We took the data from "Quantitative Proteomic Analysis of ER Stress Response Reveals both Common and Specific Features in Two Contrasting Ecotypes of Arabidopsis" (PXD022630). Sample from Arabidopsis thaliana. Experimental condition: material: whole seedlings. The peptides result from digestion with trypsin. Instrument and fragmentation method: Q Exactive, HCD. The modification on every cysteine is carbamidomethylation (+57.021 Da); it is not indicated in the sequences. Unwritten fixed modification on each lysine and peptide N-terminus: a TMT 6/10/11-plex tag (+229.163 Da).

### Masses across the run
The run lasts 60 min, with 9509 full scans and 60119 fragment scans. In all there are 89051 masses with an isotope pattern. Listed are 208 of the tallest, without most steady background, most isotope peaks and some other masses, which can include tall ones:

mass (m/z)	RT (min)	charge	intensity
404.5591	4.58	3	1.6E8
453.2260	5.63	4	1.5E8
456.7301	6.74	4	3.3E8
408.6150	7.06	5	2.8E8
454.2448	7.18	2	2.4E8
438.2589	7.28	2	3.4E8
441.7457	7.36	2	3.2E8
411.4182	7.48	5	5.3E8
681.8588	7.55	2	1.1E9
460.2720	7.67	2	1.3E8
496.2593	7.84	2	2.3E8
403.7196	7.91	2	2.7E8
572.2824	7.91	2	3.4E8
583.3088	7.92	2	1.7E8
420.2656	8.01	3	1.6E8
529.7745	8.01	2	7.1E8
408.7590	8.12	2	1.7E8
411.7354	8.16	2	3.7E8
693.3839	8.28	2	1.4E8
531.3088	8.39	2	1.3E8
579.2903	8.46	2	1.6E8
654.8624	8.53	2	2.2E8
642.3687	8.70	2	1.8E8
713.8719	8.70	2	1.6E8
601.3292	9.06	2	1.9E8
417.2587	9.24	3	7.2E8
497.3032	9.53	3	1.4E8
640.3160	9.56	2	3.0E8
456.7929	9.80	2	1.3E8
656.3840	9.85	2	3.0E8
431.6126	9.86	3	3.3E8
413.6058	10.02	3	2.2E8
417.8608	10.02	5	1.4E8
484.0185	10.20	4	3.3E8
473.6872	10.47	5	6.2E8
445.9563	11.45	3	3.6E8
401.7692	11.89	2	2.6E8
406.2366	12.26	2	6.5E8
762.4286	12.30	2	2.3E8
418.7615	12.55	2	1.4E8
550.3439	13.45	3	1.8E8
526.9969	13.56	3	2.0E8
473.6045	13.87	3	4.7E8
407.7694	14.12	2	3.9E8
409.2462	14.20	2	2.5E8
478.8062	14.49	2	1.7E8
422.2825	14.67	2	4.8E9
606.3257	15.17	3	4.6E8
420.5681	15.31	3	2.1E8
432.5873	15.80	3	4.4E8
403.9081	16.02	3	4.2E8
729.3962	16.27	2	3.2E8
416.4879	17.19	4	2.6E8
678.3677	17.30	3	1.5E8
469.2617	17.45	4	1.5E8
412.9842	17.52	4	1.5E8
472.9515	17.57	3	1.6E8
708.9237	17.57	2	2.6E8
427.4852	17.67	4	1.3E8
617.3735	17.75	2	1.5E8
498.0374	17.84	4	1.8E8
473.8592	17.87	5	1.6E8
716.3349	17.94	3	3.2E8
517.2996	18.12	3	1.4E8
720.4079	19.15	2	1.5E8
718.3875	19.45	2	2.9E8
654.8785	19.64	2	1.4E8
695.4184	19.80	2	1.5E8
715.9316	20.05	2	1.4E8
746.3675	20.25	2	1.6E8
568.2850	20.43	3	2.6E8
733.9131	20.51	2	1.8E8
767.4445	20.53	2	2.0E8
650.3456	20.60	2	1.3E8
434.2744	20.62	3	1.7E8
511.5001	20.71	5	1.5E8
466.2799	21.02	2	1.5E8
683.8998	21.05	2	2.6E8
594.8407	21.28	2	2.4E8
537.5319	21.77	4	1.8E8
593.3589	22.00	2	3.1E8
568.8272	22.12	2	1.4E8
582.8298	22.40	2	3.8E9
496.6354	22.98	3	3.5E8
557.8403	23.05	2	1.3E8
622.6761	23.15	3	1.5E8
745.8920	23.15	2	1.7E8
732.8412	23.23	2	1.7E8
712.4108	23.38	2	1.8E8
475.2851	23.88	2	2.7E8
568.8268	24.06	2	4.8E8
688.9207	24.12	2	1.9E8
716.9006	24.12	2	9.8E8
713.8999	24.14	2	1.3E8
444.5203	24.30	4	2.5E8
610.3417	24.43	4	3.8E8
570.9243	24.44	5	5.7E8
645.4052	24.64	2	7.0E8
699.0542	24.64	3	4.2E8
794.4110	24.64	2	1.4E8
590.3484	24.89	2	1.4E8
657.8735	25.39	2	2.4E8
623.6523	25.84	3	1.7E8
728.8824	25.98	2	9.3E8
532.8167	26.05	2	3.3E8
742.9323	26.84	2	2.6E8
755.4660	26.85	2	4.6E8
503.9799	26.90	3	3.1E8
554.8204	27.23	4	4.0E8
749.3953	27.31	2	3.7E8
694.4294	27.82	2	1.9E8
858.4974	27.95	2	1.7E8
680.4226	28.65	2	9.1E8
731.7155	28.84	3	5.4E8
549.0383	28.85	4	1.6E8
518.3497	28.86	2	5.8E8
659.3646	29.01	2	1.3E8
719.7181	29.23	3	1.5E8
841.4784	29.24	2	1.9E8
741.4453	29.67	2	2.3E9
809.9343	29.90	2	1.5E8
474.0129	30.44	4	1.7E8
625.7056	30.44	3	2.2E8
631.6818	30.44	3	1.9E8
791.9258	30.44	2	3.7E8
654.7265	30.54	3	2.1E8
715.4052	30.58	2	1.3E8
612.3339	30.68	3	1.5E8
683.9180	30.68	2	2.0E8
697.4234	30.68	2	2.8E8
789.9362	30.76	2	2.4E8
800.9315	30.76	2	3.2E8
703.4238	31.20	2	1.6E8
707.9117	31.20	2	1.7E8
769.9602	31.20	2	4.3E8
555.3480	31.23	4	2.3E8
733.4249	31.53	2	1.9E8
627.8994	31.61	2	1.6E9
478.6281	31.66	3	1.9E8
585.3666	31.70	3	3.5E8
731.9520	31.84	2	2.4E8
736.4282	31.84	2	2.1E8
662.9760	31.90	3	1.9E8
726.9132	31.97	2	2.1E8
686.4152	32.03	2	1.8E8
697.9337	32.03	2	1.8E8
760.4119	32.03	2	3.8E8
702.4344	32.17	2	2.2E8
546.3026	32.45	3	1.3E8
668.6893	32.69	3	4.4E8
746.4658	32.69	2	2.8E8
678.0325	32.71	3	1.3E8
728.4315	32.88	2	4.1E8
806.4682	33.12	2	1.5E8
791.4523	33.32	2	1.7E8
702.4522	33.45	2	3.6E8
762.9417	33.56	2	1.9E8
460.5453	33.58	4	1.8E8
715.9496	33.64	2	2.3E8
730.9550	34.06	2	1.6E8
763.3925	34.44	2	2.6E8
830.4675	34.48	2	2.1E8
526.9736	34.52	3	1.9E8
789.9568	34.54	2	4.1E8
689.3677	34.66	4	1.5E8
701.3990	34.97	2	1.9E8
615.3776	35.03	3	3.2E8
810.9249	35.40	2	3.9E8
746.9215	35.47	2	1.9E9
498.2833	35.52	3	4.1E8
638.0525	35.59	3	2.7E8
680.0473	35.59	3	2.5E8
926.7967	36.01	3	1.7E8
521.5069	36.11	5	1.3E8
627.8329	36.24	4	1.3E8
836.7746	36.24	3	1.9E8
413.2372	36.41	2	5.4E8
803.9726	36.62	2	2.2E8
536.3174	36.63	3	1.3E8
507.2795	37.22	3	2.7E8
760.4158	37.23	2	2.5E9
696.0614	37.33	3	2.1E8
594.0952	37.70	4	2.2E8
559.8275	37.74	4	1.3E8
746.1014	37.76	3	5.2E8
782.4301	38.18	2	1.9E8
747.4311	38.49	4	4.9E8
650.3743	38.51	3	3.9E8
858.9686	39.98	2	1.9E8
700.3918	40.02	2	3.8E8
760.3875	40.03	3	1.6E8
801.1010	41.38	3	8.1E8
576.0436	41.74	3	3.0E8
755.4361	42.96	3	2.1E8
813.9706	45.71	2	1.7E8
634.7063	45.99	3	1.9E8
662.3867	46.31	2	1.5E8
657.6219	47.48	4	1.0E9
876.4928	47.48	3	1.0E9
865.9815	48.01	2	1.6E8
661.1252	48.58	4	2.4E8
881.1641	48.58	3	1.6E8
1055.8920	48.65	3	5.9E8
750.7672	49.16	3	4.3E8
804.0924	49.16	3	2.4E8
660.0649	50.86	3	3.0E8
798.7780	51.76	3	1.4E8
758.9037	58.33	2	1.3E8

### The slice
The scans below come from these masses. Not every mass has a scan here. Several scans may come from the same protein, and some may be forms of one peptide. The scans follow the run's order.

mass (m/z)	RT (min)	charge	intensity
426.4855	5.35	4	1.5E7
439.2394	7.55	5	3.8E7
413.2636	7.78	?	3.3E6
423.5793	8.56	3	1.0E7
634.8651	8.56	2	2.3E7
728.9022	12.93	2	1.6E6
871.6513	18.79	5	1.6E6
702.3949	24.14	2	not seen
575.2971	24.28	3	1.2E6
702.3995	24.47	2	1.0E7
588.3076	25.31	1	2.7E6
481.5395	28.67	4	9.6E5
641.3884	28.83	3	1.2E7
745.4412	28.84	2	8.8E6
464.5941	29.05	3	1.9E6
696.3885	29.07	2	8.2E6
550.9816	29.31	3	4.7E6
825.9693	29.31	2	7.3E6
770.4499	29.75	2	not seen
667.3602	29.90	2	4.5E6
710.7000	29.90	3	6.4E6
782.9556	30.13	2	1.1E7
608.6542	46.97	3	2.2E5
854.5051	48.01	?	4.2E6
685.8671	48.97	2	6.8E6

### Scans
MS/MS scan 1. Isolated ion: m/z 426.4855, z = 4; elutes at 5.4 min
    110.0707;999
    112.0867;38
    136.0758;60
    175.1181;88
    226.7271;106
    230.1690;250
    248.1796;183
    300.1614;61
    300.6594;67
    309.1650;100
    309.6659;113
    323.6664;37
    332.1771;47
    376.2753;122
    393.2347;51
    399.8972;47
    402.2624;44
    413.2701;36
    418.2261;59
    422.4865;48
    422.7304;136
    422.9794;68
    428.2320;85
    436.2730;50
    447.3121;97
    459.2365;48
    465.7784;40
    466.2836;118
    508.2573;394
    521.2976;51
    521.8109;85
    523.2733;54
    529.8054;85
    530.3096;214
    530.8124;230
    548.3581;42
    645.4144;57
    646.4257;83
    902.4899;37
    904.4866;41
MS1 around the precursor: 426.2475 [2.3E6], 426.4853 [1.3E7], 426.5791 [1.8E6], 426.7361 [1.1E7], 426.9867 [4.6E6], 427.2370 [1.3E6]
Peptide: YDHQERPTAK
ID confidence: 0.99
Peak labels:
m/z 110.0707: H immonium
m/z 112.0867: R-NH3 immonium
m/z 136.0758: Y immonium
m/z 230.1690: cleaved tag
m/z 376.2753: y1
m/z 393.2347: b1
m/z 447.3121: y2
m/z 465.7784: y6^2+
m/z 508.2573: b2
m/z 521.2976: y7-NH3^2+
m/z 529.8054: y7^2+
m/z 548.3581: y3
m/z 645.4144: y4

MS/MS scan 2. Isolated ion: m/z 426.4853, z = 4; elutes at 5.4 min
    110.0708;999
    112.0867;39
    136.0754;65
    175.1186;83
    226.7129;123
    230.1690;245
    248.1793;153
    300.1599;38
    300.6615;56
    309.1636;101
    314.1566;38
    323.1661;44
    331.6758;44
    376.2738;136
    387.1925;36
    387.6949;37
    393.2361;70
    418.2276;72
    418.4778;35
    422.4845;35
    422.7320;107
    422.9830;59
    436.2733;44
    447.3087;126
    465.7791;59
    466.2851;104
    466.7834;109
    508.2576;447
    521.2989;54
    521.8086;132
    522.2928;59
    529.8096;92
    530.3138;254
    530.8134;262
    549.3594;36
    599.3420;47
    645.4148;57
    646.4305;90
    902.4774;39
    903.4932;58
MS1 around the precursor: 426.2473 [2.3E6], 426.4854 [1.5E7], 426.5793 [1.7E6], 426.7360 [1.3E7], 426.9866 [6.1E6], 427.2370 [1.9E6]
Same precursor as scan 1 and at about the same time. The peaks in common include scan 1's b1, b2, y1, y2, y4, y6^2+ and y7^2+.
Peptide: YDHQERPTAK
ID confidence: 0.99
Peak labels:
m/z 110.0708: H immonium
m/z 112.0867: R-NH3 immonium
m/z 136.0754: Y immonium
m/z 230.1690: cleaved tag
m/z 314.1566: b3-H2O^2+
m/z 323.1661: b3^2+
m/z 376.2738: y1
m/z 387.1925: b4^2+
m/z 387.6949: b4^2+ isotope
m/z 393.2361: b1
m/z 447.3087: y2
m/z 465.7791: y6^2+
m/z 508.2576: b2
m/z 521.2989: y7-NH3^2+
m/z 529.8096: y7^2+
m/z 645.4148: y4

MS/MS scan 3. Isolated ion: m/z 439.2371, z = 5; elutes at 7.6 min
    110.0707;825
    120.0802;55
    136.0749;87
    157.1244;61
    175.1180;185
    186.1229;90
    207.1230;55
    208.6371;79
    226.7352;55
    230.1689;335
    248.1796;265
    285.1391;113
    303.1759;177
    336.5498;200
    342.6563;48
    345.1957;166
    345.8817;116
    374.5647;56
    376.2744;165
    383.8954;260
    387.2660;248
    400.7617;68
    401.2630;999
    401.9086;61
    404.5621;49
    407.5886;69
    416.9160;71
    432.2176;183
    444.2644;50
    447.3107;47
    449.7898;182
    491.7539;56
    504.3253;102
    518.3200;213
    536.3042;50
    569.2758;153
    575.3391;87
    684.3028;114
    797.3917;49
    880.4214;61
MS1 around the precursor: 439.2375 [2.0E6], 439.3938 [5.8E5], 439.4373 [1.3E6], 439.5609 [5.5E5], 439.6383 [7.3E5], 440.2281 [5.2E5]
Peptide: DVKPHNVM(ox)IDHEQR
ID confidence: 0.99
Peak labels:
m/z 110.0707: H immonium
m/z 175.1180: y1
m/z 230.1689: cleaved tag
m/z 285.1391: y4^2+
m/z 303.1759: y2
m/z 342.6563: y5^2+
m/z 345.1957: b1
m/z 345.8817: b5^3+
m/z 383.8954: b6^3+
m/z 401.2630: b3^2+
m/z 416.9160: b7^3+
m/z 432.2176: y3
m/z 444.2644: b2
m/z 449.7898: b4^2+
m/z 518.3200: b5^2+
m/z 569.2758: y4
m/z 575.3391: b6^2+
m/z 684.3028: y5
m/z 797.3917: y6
m/z 880.4214: y7-CH4SO

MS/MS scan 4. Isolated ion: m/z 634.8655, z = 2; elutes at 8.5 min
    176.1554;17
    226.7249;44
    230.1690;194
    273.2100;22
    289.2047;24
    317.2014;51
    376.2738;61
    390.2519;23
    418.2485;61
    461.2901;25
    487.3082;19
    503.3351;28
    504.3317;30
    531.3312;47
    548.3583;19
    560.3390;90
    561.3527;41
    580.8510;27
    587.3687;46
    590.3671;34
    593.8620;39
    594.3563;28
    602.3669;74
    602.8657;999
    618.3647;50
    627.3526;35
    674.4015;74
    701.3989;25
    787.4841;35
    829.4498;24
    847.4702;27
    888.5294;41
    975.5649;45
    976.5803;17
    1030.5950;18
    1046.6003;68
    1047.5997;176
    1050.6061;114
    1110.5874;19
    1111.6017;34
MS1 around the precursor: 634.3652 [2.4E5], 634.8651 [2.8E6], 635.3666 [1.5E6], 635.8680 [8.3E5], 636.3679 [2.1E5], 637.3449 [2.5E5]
Peptide: STLSM(ox)QK
ID confidence: 0.90
Peak labels:
m/z 230.1690: cleaved tag
m/z 289.2047: a1
m/z 317.2014: b1
m/z 376.2738: y1
m/z 390.2519: a2
m/z 418.2485: b2
m/z 487.3082: y2-NH3
m/z 503.3351: a3
m/z 504.3317: y2
m/z 531.3312: b3
m/z 587.3687: y3-CH4SO
m/z 590.3671: a4
m/z 602.8657: precursor-CH4SO^2+
m/z 618.3647: b4
m/z 674.4015: y4-CH4SO
m/z 701.3989: b5-CH4SO
m/z 787.4841: y5-CH4SO
m/z 829.4498: b6-CH4SO
m/z 888.5294: y6-CH4SO

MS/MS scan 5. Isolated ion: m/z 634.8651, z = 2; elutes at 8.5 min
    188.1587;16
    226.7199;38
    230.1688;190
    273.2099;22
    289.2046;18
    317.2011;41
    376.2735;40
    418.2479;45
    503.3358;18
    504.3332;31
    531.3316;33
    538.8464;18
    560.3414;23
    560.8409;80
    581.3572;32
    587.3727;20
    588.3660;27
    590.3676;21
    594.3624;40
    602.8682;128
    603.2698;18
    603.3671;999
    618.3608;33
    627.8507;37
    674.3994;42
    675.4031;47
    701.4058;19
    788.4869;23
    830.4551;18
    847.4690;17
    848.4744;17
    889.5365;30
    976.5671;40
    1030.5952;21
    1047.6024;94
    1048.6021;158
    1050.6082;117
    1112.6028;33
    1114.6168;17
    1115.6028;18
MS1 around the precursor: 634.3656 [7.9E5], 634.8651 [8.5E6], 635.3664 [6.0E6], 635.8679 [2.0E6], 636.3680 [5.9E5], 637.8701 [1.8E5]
The same precursor as scan 4 and at about the same time. The peaks in common include scan 4's b1, b2, b3, b4, y1 and y2.
Peptide: STLSM(ox)QK
ID confidence: 0.90
Peak labels:
m/z 230.1688: cleaved tag
m/z 289.2046: a1
m/z 317.2011: b1
m/z 376.2735: y1
m/z 418.2479: b2
m/z 503.3358: a3
m/z 504.3332: y2
m/z 531.3316: b3
m/z 587.3727: y3-CH4SO
m/z 590.3676: a4
m/z 602.8682: precursor-CH4SO^2+
m/z 618.3608: b4
m/z 674.3994: y4-CH4SO
m/z 701.4058: b5-CH4SO

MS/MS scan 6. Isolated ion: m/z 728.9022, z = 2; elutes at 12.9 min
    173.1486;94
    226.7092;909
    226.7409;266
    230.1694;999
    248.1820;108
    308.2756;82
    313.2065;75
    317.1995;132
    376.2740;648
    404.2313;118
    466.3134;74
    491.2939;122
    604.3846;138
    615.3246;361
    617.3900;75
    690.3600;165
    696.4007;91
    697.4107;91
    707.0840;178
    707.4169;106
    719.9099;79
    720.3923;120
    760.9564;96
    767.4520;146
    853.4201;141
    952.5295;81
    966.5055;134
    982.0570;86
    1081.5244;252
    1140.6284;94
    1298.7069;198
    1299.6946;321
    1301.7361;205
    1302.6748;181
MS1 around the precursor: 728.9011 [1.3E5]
Peptide: SSTGQYLDK
ID confidence: 0.99
Peak labels:
m/z 230.1694: cleaved tag
m/z 317.1995: b1
m/z 376.2740: y1
m/z 404.2313: b2
m/z 491.2939: y2
m/z 604.3846: y3
m/z 690.3600: b5
m/z 719.9099: precursor-H2O^2+
m/z 720.3923: precursor-NH3^2+
m/z 767.4520: y4
m/z 853.4201: b6
m/z 952.5295: y6
m/z 966.5055: b7
m/z 1081.5244: b8
m/z 1140.6284: y8

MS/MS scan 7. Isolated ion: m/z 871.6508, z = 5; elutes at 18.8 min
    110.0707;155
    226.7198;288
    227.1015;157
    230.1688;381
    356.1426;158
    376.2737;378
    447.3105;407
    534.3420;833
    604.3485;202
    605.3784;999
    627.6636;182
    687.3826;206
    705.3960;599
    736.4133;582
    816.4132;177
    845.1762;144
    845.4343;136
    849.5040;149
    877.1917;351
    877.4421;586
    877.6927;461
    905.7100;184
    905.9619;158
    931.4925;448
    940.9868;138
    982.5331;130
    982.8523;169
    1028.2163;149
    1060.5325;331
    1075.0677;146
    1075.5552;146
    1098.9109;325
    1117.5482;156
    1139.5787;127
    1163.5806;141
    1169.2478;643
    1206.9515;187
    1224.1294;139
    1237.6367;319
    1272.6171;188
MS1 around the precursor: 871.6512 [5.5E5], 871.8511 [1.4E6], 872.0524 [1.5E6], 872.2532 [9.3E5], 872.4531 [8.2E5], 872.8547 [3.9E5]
Peptide: LSSSTPEEPDHNKPVEGTETATRPATNAELMASAK
ID confidence: 0.90
Peak labels:
m/z 110.0707: H immonium
m/z 227.1015: PE internal
m/z 230.1688: cleaved tag
m/z 356.1426: PEE internal
m/z 376.2737: y1
m/z 447.3105: y2
m/z 534.3420: y3
m/z 604.3485: b4
m/z 605.3784: y4
m/z 627.6636: b13^3+
m/z 687.3826: b5-H2O
m/z 705.3960: b5
m/z 736.4133: y5
m/z 849.5040: y6
m/z 931.4925: b7
m/z 940.9868: b13^2+
m/z 982.5331: y24^3+
m/z 982.8523: y24^3+ isotope
m/z 1028.2163: y25^3+
m/z 1060.5325: b8
m/z 1075.0677: y19^2+
m/z 1075.5552: y19^2+ isotope
m/z 1098.9109: y27^3+
m/z 1139.5787: y20^2+
m/z 1169.2478: b29^3+
m/z 1206.9515: b30^3+
m/z 1237.6367: y22^2+
m/z 1272.6171: b10

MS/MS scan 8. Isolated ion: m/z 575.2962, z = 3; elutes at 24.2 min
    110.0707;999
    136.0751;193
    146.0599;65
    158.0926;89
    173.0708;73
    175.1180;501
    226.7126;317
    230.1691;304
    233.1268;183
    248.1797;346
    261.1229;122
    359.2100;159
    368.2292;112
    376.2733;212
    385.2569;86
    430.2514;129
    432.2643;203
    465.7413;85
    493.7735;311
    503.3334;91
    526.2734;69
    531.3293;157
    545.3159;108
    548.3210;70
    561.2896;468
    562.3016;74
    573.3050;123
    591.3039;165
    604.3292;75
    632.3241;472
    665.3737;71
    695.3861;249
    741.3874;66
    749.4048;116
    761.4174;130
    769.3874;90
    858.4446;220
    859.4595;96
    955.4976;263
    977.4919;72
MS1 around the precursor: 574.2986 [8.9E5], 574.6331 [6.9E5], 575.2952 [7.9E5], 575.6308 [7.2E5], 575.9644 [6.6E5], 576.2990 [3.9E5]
Peptide: EAMAHPYFYPIR
ID confidence: 0.99
Peak labels:
m/z 110.0707: H immonium
m/z 136.0751: Y immonium
m/z 158.0926: y1-NH3
m/z 175.1180: y1
m/z 230.1691: cleaved tag
m/z 233.1268: PY-CO internal
m/z 261.1229: PY internal
m/z 359.2100: b1
m/z 368.2292: y3-NH3
m/z 385.2569: y3
m/z 430.2514: b2
m/z 548.3210: y4
m/z 561.2896: b3
m/z 562.3016: b3 isotope
m/z 604.3292: a4
m/z 632.3241: b4
m/z 695.3861: y5
m/z 741.3874: a5
m/z 769.3874: b5
m/z 858.4446: y6
m/z 859.4595: y6 isotope
m/z 955.4976: y7

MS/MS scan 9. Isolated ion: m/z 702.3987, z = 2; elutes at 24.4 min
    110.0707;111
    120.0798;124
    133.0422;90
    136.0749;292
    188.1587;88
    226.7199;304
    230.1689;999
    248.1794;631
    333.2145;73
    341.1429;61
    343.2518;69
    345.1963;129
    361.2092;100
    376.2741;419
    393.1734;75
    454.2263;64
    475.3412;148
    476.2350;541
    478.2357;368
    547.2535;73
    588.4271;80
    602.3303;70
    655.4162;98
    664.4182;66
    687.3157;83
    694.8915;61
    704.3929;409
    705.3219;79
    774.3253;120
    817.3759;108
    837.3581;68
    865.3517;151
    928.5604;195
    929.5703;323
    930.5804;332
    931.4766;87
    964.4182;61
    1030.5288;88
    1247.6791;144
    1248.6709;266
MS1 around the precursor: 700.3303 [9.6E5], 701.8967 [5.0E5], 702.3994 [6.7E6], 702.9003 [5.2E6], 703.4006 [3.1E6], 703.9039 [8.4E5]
Peptide: MDPNELVK
ID confidence: 0.99
Peak labels:
m/z 230.1689: cleaved tag
m/z 333.2145: a1
m/z 341.1429: PNE internal
m/z 361.2092: b1
m/z 376.2741: y1
m/z 454.2263: PNEL internal
m/z 475.3412: y2
m/z 476.2350: b2
m/z 588.4271: y3
m/z 928.5604: y6

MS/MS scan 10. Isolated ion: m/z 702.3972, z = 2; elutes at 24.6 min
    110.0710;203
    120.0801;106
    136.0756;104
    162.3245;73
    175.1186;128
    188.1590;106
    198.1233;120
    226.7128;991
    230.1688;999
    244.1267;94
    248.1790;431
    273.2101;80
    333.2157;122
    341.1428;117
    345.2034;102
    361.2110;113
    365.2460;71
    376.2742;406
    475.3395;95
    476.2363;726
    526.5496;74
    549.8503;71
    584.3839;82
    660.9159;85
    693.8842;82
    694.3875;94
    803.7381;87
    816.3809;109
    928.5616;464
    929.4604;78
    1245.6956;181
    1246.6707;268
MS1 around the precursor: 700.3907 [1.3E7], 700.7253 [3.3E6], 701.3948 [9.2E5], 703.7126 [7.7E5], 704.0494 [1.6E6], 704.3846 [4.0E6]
The same precursor as scan 9 and at about the same time. Shared peaks include that scan's b1, b2, y1, y2 and y6.
Peptide: MDPNELVK
ID confidence: 0.99
Peak labels:
m/z 230.1688: cleaved tag
m/z 333.2157: a1
m/z 341.1428: PNE internal
m/z 361.2110: b1
m/z 376.2742: y1
m/z 475.3395: y2
m/z 476.2363: b2
m/z 693.8842: precursor-NH3^2+
m/z 694.3875: precursor-NH3^2+ isotope
m/z 816.3809: b5
m/z 928.5616: y6
m/z 929.4604: b6

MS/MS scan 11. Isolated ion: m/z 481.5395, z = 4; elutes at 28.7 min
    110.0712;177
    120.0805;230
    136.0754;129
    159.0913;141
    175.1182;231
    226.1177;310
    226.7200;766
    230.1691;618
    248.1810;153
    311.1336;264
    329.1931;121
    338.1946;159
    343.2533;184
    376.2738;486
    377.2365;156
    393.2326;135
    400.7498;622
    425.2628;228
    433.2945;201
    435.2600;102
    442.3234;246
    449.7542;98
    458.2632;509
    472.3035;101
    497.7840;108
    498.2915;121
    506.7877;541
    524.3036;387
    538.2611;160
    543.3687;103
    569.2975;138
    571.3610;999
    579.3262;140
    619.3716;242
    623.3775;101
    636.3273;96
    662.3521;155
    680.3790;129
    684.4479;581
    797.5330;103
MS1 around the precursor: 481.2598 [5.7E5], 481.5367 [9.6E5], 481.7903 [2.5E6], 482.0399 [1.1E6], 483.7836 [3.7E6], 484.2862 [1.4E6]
Peptide: LVEILNPN(deam)NKPGR
ID confidence: 0.95
Peak labels:
m/z 175.1182: y1
m/z 230.1691: cleaved tag
m/z 329.1931: y3
m/z 338.1946: y7^3+
m/z 343.2533: b1
m/z 400.7498: y5^2+
m/z 442.3234: b2
m/z 449.7542: y6-NH3^2+
m/z 458.2632: y6^2+
m/z 472.3035: NK internal
m/z 506.7877: y7^2+
m/z 543.3687: a3
m/z 571.3610: b3
m/z 684.4479: b4
m/z 797.5330: b5

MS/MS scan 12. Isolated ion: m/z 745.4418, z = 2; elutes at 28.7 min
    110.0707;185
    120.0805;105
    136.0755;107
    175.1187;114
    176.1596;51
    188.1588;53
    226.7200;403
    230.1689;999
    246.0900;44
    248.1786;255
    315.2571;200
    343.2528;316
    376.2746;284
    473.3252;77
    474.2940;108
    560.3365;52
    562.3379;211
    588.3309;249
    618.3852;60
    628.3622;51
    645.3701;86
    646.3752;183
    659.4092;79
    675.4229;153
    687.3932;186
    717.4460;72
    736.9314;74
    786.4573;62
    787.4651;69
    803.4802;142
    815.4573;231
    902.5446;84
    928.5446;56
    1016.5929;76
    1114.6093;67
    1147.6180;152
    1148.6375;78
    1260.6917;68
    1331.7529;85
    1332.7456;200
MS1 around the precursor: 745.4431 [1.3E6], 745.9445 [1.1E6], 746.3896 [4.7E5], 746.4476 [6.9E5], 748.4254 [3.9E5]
Peptide: IMNVQLGEK
ID confidence: 0.99
Peak labels:
m/z 230.1689: cleaved tag
m/z 246.0900: MN internal
m/z 315.2571: a1
m/z 343.2528: b1
m/z 376.2746: y1
m/z 474.2940: b2
m/z 560.3365: a3
m/z 562.3379: y3
m/z 588.3309: b3
m/z 659.4092: a4
m/z 675.4229: y4
m/z 687.3932: b4
m/z 736.9314: precursor-NH3^2+
m/z 786.4573: y5-NH3
m/z 787.4651: a5
m/z 803.4802: y5
m/z 815.4573: b5
m/z 902.5446: y6
m/z 928.5446: b6
m/z 1016.5929: y7
m/z 1114.6093: b8
m/z 1147.6180: y8
m/z 1148.6375: y8 isotope

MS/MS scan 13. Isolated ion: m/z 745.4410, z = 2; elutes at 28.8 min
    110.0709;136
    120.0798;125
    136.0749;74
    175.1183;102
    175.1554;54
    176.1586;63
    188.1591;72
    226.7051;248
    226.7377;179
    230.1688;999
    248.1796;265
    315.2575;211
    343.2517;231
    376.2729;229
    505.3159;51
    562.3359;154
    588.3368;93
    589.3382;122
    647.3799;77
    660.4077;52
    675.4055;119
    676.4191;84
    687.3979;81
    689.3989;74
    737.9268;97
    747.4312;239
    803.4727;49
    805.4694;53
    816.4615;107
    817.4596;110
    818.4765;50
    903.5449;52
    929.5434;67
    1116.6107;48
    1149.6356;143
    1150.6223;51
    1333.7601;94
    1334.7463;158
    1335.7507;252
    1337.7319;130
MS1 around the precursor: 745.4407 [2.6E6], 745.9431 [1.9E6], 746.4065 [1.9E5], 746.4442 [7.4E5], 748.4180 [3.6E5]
Same precursor as scan 12 and at about the same time. Shared peaks include scan 12's b1, b3, b4, y1, y3 and y5.
Peptide: IMNVQLGEK
ID confidence: 0.99
Peak labels:
m/z 230.1688: cleaved tag
m/z 315.2575: a1
m/z 343.2517: b1
m/z 376.2729: y1
m/z 505.3159: y2
m/z 562.3359: y3
m/z 588.3368: b3
m/z 675.4055: y4
m/z 676.4191: y4 isotope
m/z 687.3979: b4
m/z 803.4727: y5

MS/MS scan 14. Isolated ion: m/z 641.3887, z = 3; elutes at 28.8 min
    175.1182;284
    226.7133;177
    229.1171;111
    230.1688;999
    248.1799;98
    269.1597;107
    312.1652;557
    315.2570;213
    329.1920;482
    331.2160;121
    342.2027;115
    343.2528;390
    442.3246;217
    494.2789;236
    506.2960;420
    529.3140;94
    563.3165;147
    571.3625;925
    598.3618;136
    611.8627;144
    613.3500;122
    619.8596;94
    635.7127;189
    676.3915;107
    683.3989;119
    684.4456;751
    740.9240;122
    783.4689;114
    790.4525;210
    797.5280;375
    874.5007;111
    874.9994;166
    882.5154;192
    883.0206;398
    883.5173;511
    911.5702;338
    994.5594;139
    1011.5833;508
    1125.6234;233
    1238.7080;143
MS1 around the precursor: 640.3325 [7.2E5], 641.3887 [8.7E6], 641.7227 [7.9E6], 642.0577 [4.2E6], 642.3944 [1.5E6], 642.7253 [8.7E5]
Relative to scan 11, the neutral mass is about 0.98 Da lighter. The peaks in common include scan 11's b1, b2, b3, b4, b5, y1 and y3. Shifted by that mass, divided by the ion's charge: that scan's y7^2+ to 506.2960.
Peptide: LVEILNPNNKPGR
ID confidence: 0.99
Peak labels:
m/z 175.1182: y1
m/z 229.1171: VE internal
m/z 230.1688: cleaved tag
m/z 312.1652: y3-NH3
m/z 315.2570: a1
m/z 329.1920: y3
m/z 342.2027: VEI internal
m/z 343.2528: b1
m/z 442.3246: b2
m/z 494.2789: y11^3+
m/z 506.2960: y7^2+
m/z 563.3165: y8^2+
m/z 571.3625: b3
m/z 619.8596: y9^2+
m/z 635.7127: precursor-NH3^3+
m/z 683.3989: PNNK internal
m/z 684.4456: b4
m/z 740.9240: y11^2+
m/z 783.4689: y5-NH3
m/z 790.4525: y12^2+
m/z 797.5280: b5
m/z 911.5702: b6
m/z 994.5594: y7-NH3
m/z 1011.5833: y7
m/z 1125.6234: y8
m/z 1238.7080: y9

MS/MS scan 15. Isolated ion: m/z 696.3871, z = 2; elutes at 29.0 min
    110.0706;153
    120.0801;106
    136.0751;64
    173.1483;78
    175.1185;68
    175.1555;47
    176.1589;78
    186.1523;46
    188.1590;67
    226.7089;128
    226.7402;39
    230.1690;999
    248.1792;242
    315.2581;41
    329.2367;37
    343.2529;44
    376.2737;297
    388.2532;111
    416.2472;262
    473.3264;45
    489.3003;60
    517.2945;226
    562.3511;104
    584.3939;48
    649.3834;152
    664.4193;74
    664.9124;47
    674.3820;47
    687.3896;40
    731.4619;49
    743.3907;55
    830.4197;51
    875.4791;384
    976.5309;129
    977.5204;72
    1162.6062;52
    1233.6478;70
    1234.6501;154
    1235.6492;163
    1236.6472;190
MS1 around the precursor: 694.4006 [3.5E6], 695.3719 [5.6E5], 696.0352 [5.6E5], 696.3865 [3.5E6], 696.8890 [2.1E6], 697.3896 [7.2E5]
Peptide: WTPESWK
ID confidence: 0.99
Peak labels:
m/z 230.1690: cleaved tag
m/z 376.2737: y1
m/z 388.2532: a1
m/z 416.2472: b1
m/z 489.3003: a2
m/z 517.2945: b2
m/z 562.3511: y2
m/z 649.3834: y3
m/z 743.3907: b4
m/z 830.4197: b5
m/z 875.4791: y5
m/z 976.5309: y6
m/z 977.5204: y6 isotope

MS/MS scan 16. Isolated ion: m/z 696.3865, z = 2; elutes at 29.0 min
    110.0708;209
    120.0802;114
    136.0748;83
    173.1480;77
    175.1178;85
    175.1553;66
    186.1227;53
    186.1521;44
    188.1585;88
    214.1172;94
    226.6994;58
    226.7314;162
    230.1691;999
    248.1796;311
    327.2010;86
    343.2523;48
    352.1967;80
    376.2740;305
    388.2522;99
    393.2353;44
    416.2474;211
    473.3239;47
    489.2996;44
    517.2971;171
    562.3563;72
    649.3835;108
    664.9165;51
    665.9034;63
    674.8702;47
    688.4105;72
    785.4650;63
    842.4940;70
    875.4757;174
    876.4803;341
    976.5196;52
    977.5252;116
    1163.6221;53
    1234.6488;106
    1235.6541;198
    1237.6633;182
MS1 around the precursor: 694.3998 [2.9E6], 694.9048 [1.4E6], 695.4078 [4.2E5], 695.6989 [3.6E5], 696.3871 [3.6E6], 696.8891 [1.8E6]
The same precursor as scan 15 and at about the same time. Recurring here: scan 15's b1, b2, y1, y2, y3, y5 and y6.
Peptide: WTPESWK
ID confidence: 0.99
Peak labels:
m/z 230.1691: cleaved tag
m/z 376.2740: y1
m/z 388.2522: a1
m/z 416.2474: b1
m/z 489.2996: a2
m/z 517.2971: b2
m/z 562.3563: y2
m/z 649.3835: y3
m/z 875.4757: y5
m/z 976.5196: y6

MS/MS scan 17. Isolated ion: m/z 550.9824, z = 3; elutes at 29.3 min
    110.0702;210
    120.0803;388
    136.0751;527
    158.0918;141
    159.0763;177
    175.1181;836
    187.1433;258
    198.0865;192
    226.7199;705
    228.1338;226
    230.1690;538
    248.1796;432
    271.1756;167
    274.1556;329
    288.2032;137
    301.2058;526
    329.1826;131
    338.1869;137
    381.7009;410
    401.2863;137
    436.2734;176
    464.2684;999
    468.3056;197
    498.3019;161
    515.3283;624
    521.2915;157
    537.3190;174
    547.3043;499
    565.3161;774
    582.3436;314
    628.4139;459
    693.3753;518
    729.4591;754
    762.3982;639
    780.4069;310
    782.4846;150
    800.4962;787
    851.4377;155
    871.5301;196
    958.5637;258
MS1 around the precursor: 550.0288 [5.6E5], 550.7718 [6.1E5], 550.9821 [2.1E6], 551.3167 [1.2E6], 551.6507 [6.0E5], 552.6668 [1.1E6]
Peptide: AYTQSAATLNLLR
ID confidence: 0.99
Peak labels:
m/z 136.0751: Y immonium
m/z 158.0918: y1-NH3
m/z 159.0763: SA internal
m/z 175.1181: y1
m/z 228.1338: LN internal
m/z 230.1690: cleaved tag
m/z 271.1756: y2-NH3
m/z 288.2032: y2
m/z 301.2058: b1
m/z 329.1826: TLN internal
m/z 401.2863: y3
m/z 436.2734: y8^2+
m/z 464.2684: b2
m/z 498.3019: y4-NH3
m/z 515.3283: y4
m/z 537.3190: a3
m/z 547.3043: b3-H2O
m/z 565.3161: b3
m/z 628.4139: y5
m/z 693.3753: b4
m/z 729.4591: y6
m/z 762.3982: b5-H2O
m/z 780.4069: b5
m/z 782.4846: y7-H2O
m/z 800.4962: y7
m/z 851.4377: b6
m/z 871.5301: y8
m/z 958.5637: y9

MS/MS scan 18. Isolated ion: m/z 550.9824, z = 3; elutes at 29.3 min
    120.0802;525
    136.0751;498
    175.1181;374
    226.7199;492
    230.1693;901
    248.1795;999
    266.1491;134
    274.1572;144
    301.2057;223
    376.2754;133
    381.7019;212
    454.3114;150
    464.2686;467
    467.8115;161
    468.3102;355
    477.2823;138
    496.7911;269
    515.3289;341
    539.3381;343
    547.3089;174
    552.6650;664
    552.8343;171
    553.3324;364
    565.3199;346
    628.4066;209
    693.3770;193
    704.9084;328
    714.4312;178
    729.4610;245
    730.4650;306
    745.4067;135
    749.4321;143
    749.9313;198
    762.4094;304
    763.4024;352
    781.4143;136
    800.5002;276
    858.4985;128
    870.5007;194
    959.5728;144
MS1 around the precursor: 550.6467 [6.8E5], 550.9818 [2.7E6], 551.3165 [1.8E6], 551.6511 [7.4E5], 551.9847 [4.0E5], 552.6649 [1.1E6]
The same precursor as scan 17 and at about the same time. Shared peaks include that scan's b2, b3, b4, y1, y4, y5, y6 and y7.
Peptide: AYTQSAATLNLLR
ID confidence: 0.99
Peak labels:
m/z 136.0751: Y immonium
m/z 175.1181: y1
m/z 230.1693: cleaved tag
m/z 301.2057: b1
m/z 464.2686: b2
m/z 515.3289: y4
m/z 547.3089: b3-H2O
m/z 565.3199: b3
m/z 628.4066: y5
m/z 693.3770: b4
m/z 729.4610: y6
m/z 762.4094: b5-H2O
m/z 800.5002: y7

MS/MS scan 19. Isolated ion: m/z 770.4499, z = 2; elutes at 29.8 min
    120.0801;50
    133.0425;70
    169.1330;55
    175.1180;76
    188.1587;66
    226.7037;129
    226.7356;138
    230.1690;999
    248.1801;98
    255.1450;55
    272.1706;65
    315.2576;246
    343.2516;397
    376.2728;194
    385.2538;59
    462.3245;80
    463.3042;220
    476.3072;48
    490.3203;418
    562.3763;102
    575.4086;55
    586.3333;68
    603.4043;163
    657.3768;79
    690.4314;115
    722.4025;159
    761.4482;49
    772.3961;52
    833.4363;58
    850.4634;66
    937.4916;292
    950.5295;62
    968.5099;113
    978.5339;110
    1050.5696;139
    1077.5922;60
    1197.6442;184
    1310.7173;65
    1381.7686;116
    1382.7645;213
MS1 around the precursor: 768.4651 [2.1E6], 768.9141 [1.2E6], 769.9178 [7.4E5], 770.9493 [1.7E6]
Peptide: LFISQCVSK
ID confidence: 0.99
Peak labels:
m/z 120.0801: F immonium
m/z 133.0425: C(cam) immonium
m/z 230.1690: cleaved tag
m/z 315.2576: a1
m/z 343.2516: b1
m/z 376.2728: y1
m/z 462.3245: a2
m/z 463.3042: y2
m/z 490.3203: b2
m/z 562.3763: y3
m/z 575.4086: a3
m/z 603.4043: b3
m/z 690.4314: b4
m/z 722.4025: y4
m/z 761.4482: precursor-H2O^2+
m/z 833.4363: y5-NH3
m/z 850.4634: y5
m/z 937.4916: y6
m/z 950.5295: a6
m/z 978.5339: b6
m/z 1050.5696: y7
m/z 1077.5922: b7
m/z 1197.6442: y8

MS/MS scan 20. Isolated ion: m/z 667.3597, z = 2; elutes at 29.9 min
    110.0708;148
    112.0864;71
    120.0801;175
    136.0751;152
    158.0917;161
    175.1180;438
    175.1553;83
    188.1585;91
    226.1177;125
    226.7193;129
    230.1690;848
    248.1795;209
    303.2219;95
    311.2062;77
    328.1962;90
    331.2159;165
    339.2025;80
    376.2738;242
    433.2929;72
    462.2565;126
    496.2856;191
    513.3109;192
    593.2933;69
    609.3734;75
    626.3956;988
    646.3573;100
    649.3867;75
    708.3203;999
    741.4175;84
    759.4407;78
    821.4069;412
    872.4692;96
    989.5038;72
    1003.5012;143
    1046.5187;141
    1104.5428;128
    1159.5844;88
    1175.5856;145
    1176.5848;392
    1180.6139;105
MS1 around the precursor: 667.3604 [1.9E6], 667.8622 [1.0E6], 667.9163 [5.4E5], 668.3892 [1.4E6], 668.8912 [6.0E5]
Peptide: TMMDLPAGLR
ID confidence: 0.99
Peak labels:
m/z 112.0864: R-NH3 immonium
m/z 158.0917: y1-NH3
m/z 175.1180: y1
m/z 226.1177: PAG internal
m/z 230.1690: cleaved tag
m/z 303.2219: a1
m/z 328.1962: y3-NH3
m/z 331.2159: b1
m/z 339.2025: LPAG internal
m/z 462.2565: b2
m/z 496.2856: y5-NH3
m/z 513.3109: y5
m/z 593.2933: b3
m/z 609.3734: y6-NH3
m/z 626.3956: y6
m/z 708.3203: b4
m/z 741.4175: y7
m/z 821.4069: b5
m/z 872.4692: y8
m/z 989.5038: b7
m/z 1003.5012: y9
m/z 1046.5187: b8
m/z 1159.5844: b9

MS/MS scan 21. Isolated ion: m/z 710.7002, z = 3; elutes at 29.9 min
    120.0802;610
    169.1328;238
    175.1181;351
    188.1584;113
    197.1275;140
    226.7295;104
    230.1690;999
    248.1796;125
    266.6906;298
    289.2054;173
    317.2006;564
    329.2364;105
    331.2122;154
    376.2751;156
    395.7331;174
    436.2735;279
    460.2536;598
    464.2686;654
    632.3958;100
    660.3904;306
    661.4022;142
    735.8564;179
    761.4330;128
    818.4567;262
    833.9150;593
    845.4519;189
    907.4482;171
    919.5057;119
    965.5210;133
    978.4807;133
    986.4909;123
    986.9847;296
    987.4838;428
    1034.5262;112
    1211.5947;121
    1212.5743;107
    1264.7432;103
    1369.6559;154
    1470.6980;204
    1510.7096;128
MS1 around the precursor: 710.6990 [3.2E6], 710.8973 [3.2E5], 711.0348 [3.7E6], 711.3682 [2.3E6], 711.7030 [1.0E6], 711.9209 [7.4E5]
Peptide: SFPVTGFMDEEEKR
ID confidence: 0.99
Peak labels:
m/z 120.0802: F immonium
m/z 169.1328: PV-CO internal
m/z 175.1181: y1
m/z 197.1275: PV internal
m/z 230.1690: cleaved tag
m/z 266.6906: y2^2+
m/z 289.2054: a1
m/z 317.2006: b1
m/z 331.2122: y3^2+
m/z 395.7331: y4^2+
m/z 436.2735: a2
m/z 460.2536: y5^2+
m/z 464.2686: b2
m/z 632.3958: a4
m/z 660.3904: b4
m/z 661.4022: b4 isotope
m/z 735.8564: y10^2+
m/z 761.4330: b5
m/z 818.4567: b6
m/z 833.9150: y12^2+
m/z 907.4482: y13^2+
m/z 919.5057: y5
m/z 965.5210: b7
m/z 978.4807: b13^2+
m/z 1034.5262: y6
m/z 1211.5947: b9
m/z 1369.6559: y9
m/z 1470.6980: y10

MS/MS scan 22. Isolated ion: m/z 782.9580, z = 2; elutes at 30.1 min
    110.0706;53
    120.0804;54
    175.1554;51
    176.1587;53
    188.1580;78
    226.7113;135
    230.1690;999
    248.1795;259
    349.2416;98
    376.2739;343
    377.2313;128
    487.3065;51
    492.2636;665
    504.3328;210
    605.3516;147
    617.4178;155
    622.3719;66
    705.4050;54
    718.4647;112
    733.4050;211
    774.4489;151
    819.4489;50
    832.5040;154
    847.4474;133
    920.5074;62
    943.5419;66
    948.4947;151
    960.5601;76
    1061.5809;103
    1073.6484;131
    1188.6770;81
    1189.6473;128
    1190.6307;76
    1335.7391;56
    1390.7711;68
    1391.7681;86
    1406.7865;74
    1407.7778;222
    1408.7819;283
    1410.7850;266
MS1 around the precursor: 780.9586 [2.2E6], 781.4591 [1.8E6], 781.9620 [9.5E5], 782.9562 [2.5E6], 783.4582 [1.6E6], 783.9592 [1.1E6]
Peptide: FDLQNTLQK
ID confidence: 0.99
Peak labels:
m/z 120.0804: F immonium
m/z 230.1690: cleaved tag
m/z 349.2416: a1
m/z 376.2739: y1
m/z 487.3065: y2-NH3
m/z 492.2636: b2
m/z 504.3328: y2
m/z 605.3516: b3
m/z 617.4178: y3
m/z 705.4050: a4
m/z 718.4647: y4
m/z 733.4050: b4
m/z 774.4489: precursor-NH3^2+
m/z 819.4489: a5
m/z 832.5040: y5
m/z 847.4474: b5
m/z 920.5074: a6
m/z 943.5419: y6-NH3
m/z 948.4947: b6
m/z 960.5601: y6
m/z 1061.5809: b7
m/z 1073.6484: y7
m/z 1188.6770: y8
m/z 1189.6473: b8
m/z 1190.6307: b8 isotope

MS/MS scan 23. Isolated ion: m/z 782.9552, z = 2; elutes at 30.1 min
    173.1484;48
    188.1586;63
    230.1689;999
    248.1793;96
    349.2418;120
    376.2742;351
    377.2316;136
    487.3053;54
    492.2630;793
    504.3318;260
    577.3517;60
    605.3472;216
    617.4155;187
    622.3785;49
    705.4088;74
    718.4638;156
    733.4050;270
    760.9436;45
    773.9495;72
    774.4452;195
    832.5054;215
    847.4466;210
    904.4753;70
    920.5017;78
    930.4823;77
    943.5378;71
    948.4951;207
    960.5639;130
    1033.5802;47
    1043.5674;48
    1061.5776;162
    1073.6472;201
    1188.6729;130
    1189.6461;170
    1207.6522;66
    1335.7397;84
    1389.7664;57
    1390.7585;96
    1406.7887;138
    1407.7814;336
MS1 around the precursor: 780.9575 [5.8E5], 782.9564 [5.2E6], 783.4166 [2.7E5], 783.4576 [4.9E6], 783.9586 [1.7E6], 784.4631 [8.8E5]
Same precursor as scan 22 and at about the same time. Shared peaks include that scan's y1, y2, y3, y4, y5, y6, y7 and y8.
Peptide: FDLQNTLQK
ID confidence: 0.99
Peak labels:
m/z 230.1689: cleaved tag
m/z 349.2418: a1
m/z 376.2742: y1
m/z 487.3053: y2-NH3
m/z 492.2630: b2
m/z 504.3318: y2
m/z 577.3517: a3
m/z 605.3472: b3
m/z 617.4155: y3
m/z 705.4088: a4
m/z 718.4638: y4
m/z 733.4050: b4
m/z 773.9495: precursor-H2O^2+
m/z 774.4452: precursor-NH3^2+
m/z 832.5054: y5
m/z 847.4466: b5
m/z 920.5017: a6
m/z 930.4823: b6-H2O
m/z 943.5378: y6-NH3
m/z 948.4951: b6
m/z 960.5639: y6
m/z 1033.5802: a7
m/z 1043.5674: b7-H2O
m/z 1061.5776: b7
m/z 1073.6472: y7
m/z 1188.6729: y8
m/z 1189.6461: b8

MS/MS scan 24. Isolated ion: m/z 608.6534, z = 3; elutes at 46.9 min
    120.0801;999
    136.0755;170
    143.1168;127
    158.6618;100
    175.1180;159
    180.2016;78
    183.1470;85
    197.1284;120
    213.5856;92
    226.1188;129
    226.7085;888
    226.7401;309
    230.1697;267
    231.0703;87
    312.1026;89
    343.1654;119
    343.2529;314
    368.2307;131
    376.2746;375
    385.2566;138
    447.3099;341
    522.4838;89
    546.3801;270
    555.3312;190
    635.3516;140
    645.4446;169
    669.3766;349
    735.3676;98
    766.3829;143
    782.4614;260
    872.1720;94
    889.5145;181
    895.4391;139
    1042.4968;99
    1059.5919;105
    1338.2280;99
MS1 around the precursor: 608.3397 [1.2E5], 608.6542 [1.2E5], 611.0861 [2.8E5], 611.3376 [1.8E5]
Peptide: LPN(deam)NLFEMSYPLR
ID confidence: 0.95
Peak labels:
m/z 120.0801: F immonium
m/z 136.0755: Y immonium
m/z 175.1180: y1
m/z 230.1697: cleaved tag
m/z 343.1654: N(deam)NL internal
m/z 343.2529: b1
m/z 368.2307: y3-NH3
m/z 385.2566: y3
m/z 555.3312: b3
m/z 635.3516: y5
m/z 669.3766: b4
m/z 766.3829: y6
m/z 782.4614: b5
m/z 895.4391: y7
m/z 1042.4968: y8

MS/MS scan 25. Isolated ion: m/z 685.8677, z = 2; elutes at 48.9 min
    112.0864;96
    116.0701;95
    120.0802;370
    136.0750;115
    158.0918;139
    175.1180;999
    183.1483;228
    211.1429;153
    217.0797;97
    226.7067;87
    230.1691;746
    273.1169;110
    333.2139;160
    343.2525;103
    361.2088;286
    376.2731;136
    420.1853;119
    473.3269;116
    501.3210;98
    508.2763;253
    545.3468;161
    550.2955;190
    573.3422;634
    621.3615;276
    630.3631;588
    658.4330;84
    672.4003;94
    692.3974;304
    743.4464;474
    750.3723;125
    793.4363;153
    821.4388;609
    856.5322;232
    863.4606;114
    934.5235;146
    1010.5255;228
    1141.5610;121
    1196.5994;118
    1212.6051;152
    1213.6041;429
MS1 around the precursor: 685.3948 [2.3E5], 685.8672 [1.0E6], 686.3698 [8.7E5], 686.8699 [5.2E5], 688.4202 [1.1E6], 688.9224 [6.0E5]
Peptide: MFLAEIFDR
ID confidence: 0.99
Peak labels:
m/z 112.0864: R-NH3 immonium
m/z 120.0802: F immonium
m/z 158.0918: y1-NH3
m/z 175.1180: y1
m/z 230.1691: cleaved tag
m/z 273.1169: y2-NH3
m/z 333.2139: a1
m/z 361.2088: b1
m/z 420.1853: y3-NH3
m/z 508.2763: b2
m/z 550.2955: y4
m/z 621.3615: b3
m/z 692.3974: b4
m/z 750.3723: y6
m/z 793.4363: a5
m/z 821.4388: b5
m/z 863.4606: y7
m/z 934.5235: b6
m/z 1010.5255: y8

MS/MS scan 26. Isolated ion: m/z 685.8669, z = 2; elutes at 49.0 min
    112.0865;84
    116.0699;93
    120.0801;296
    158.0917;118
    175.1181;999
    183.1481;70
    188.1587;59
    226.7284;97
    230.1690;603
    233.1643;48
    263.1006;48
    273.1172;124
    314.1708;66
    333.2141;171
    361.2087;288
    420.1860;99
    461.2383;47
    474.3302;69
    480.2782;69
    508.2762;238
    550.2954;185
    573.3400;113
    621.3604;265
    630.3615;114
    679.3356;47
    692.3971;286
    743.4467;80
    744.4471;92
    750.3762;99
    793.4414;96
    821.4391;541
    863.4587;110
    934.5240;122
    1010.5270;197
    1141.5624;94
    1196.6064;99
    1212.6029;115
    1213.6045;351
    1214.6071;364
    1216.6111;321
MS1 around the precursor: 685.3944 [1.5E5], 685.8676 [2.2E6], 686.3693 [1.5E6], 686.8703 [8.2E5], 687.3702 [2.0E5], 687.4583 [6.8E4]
Same precursor as scan 25 and at about the same time. Recurring here: that scan's b4, b5, b6, y1, y4, y6, y7 and y8.
Peptide: MFLAEIFDR
ID confidence: 0.99
Peak labels:
m/z 112.0865: R-NH3 immonium
m/z 120.0801: F immonium
m/z 158.0917: y1-NH3
m/z 175.1181: y1
m/z 230.1690: cleaved tag
m/z 263.1006: FD internal
m/z 273.1172: y2-NH3
m/z 314.1708: LAE internal
m/z 333.2141: a1
m/z 361.2087: b1
m/z 420.1860: y3-NH3
m/z 461.2383: FLAE internal
m/z 480.2782: a2
m/z 508.2762: b2
m/z 550.2954: y4
m/z 621.3604: b3
m/z 679.3356: y5
m/z 692.3971: b4
m/z 750.3762: y6
m/z 793.4414: a5
m/z 821.4391: b5
m/z 863.4587: y7
m/z 934.5240: b6
m/z 1010.5270: y8
m/z 1196.6064: b8

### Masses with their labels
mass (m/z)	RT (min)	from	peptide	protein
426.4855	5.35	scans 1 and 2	YDHQERPTAK	CKA4
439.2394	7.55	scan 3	DVKPHNVM(ox)IDHEQR	CKA4
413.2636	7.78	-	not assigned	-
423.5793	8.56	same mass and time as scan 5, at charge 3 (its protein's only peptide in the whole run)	STLSM(ox)QK	PSB27-1 (rests on one peptide)
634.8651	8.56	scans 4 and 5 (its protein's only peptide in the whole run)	STLSM(ox)QK	PSB27-1 (rests on one peptide)
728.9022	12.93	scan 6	SSTGQYLDK	At1g13930
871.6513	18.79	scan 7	LSSSTPEEPDHNKPVEGTETATRPATNAELMASAK	At1g13930
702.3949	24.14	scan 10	MDPNELVK	a variant or close relative of DHS1
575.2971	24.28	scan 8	EAMAHPYFYPIR	CKA4
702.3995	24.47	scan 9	MDPNELVK	a variant or close relative of DHS1
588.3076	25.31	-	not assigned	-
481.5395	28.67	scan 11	LVEILNPN(deam)NKPGR	DHS1
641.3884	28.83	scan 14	LVEILNPNNKPGR	DHS1
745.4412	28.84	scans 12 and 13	IMNVQLGEK	Protein RETICULATA-RELATED 1, chloroplastic (A0A654G4D5)
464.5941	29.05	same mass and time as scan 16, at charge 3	WTPESWK	DHS1
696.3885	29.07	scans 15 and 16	WTPESWK	DHS1
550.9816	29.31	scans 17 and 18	AYTQSAATLNLLR	DHS1
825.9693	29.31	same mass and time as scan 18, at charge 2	AYTQSAATLNLLR	DHS1
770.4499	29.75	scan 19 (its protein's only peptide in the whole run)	LFISQCVSK	T11I11.160 (rests on one peptide)
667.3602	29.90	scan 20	TMMDLPAGLR	Protein RETICULATA-RELATED 1, chloroplastic (A0A654G4D5)
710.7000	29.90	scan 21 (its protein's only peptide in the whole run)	SFPVTGFMDEEEKR	T19F6.7 (rests on one peptide)
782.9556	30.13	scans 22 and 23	FDLQNTLQK	Protein RETICULATA-RELATED 1, chloroplastic (A0A654G4D5)
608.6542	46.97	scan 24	LPN(deam)NLFEMSYPLR	Protein RETICULATA-RELATED 1, chloroplastic (A0A654G4D5)
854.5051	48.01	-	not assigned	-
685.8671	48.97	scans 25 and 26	MFLAEIFDR	Protein RETICULATA-RELATED 1, chloroplastic (A0A654G4D5)

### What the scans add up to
- Scans 1, 2, 3 and 8: 3 peptides of Casein kinase II subunit alpha-4, chloroplastic (CKA4, O64816). These scans cover residues 249-262 and 400-421 of its 432 residues.
- Scans 6 and 7: 2 peptides of Nodulin-related protein 2 (At1g13930, Q9XI93). These scans cover residues 11-45 and 88-96 of its 155 residues.
- Scans 9, 10, 11, 14, 15, 16, 17 and 18: 4 peptides of Phospho-2-dehydro-3-deoxyheptonate aldolase 1, chloroplastic (DHS1, P29976) or of its close relatives.
- Scans 12, 13, 20, 22, 23, 24, 25 and 26: 5 peptides of Protein RETICULATA-RELATED 1, chloroplastic (AN1_LOCUS23219, A0A654G4D5). These scans cover residues 166-174, 187-196, 311-332 and 431-439 of its 521 residues.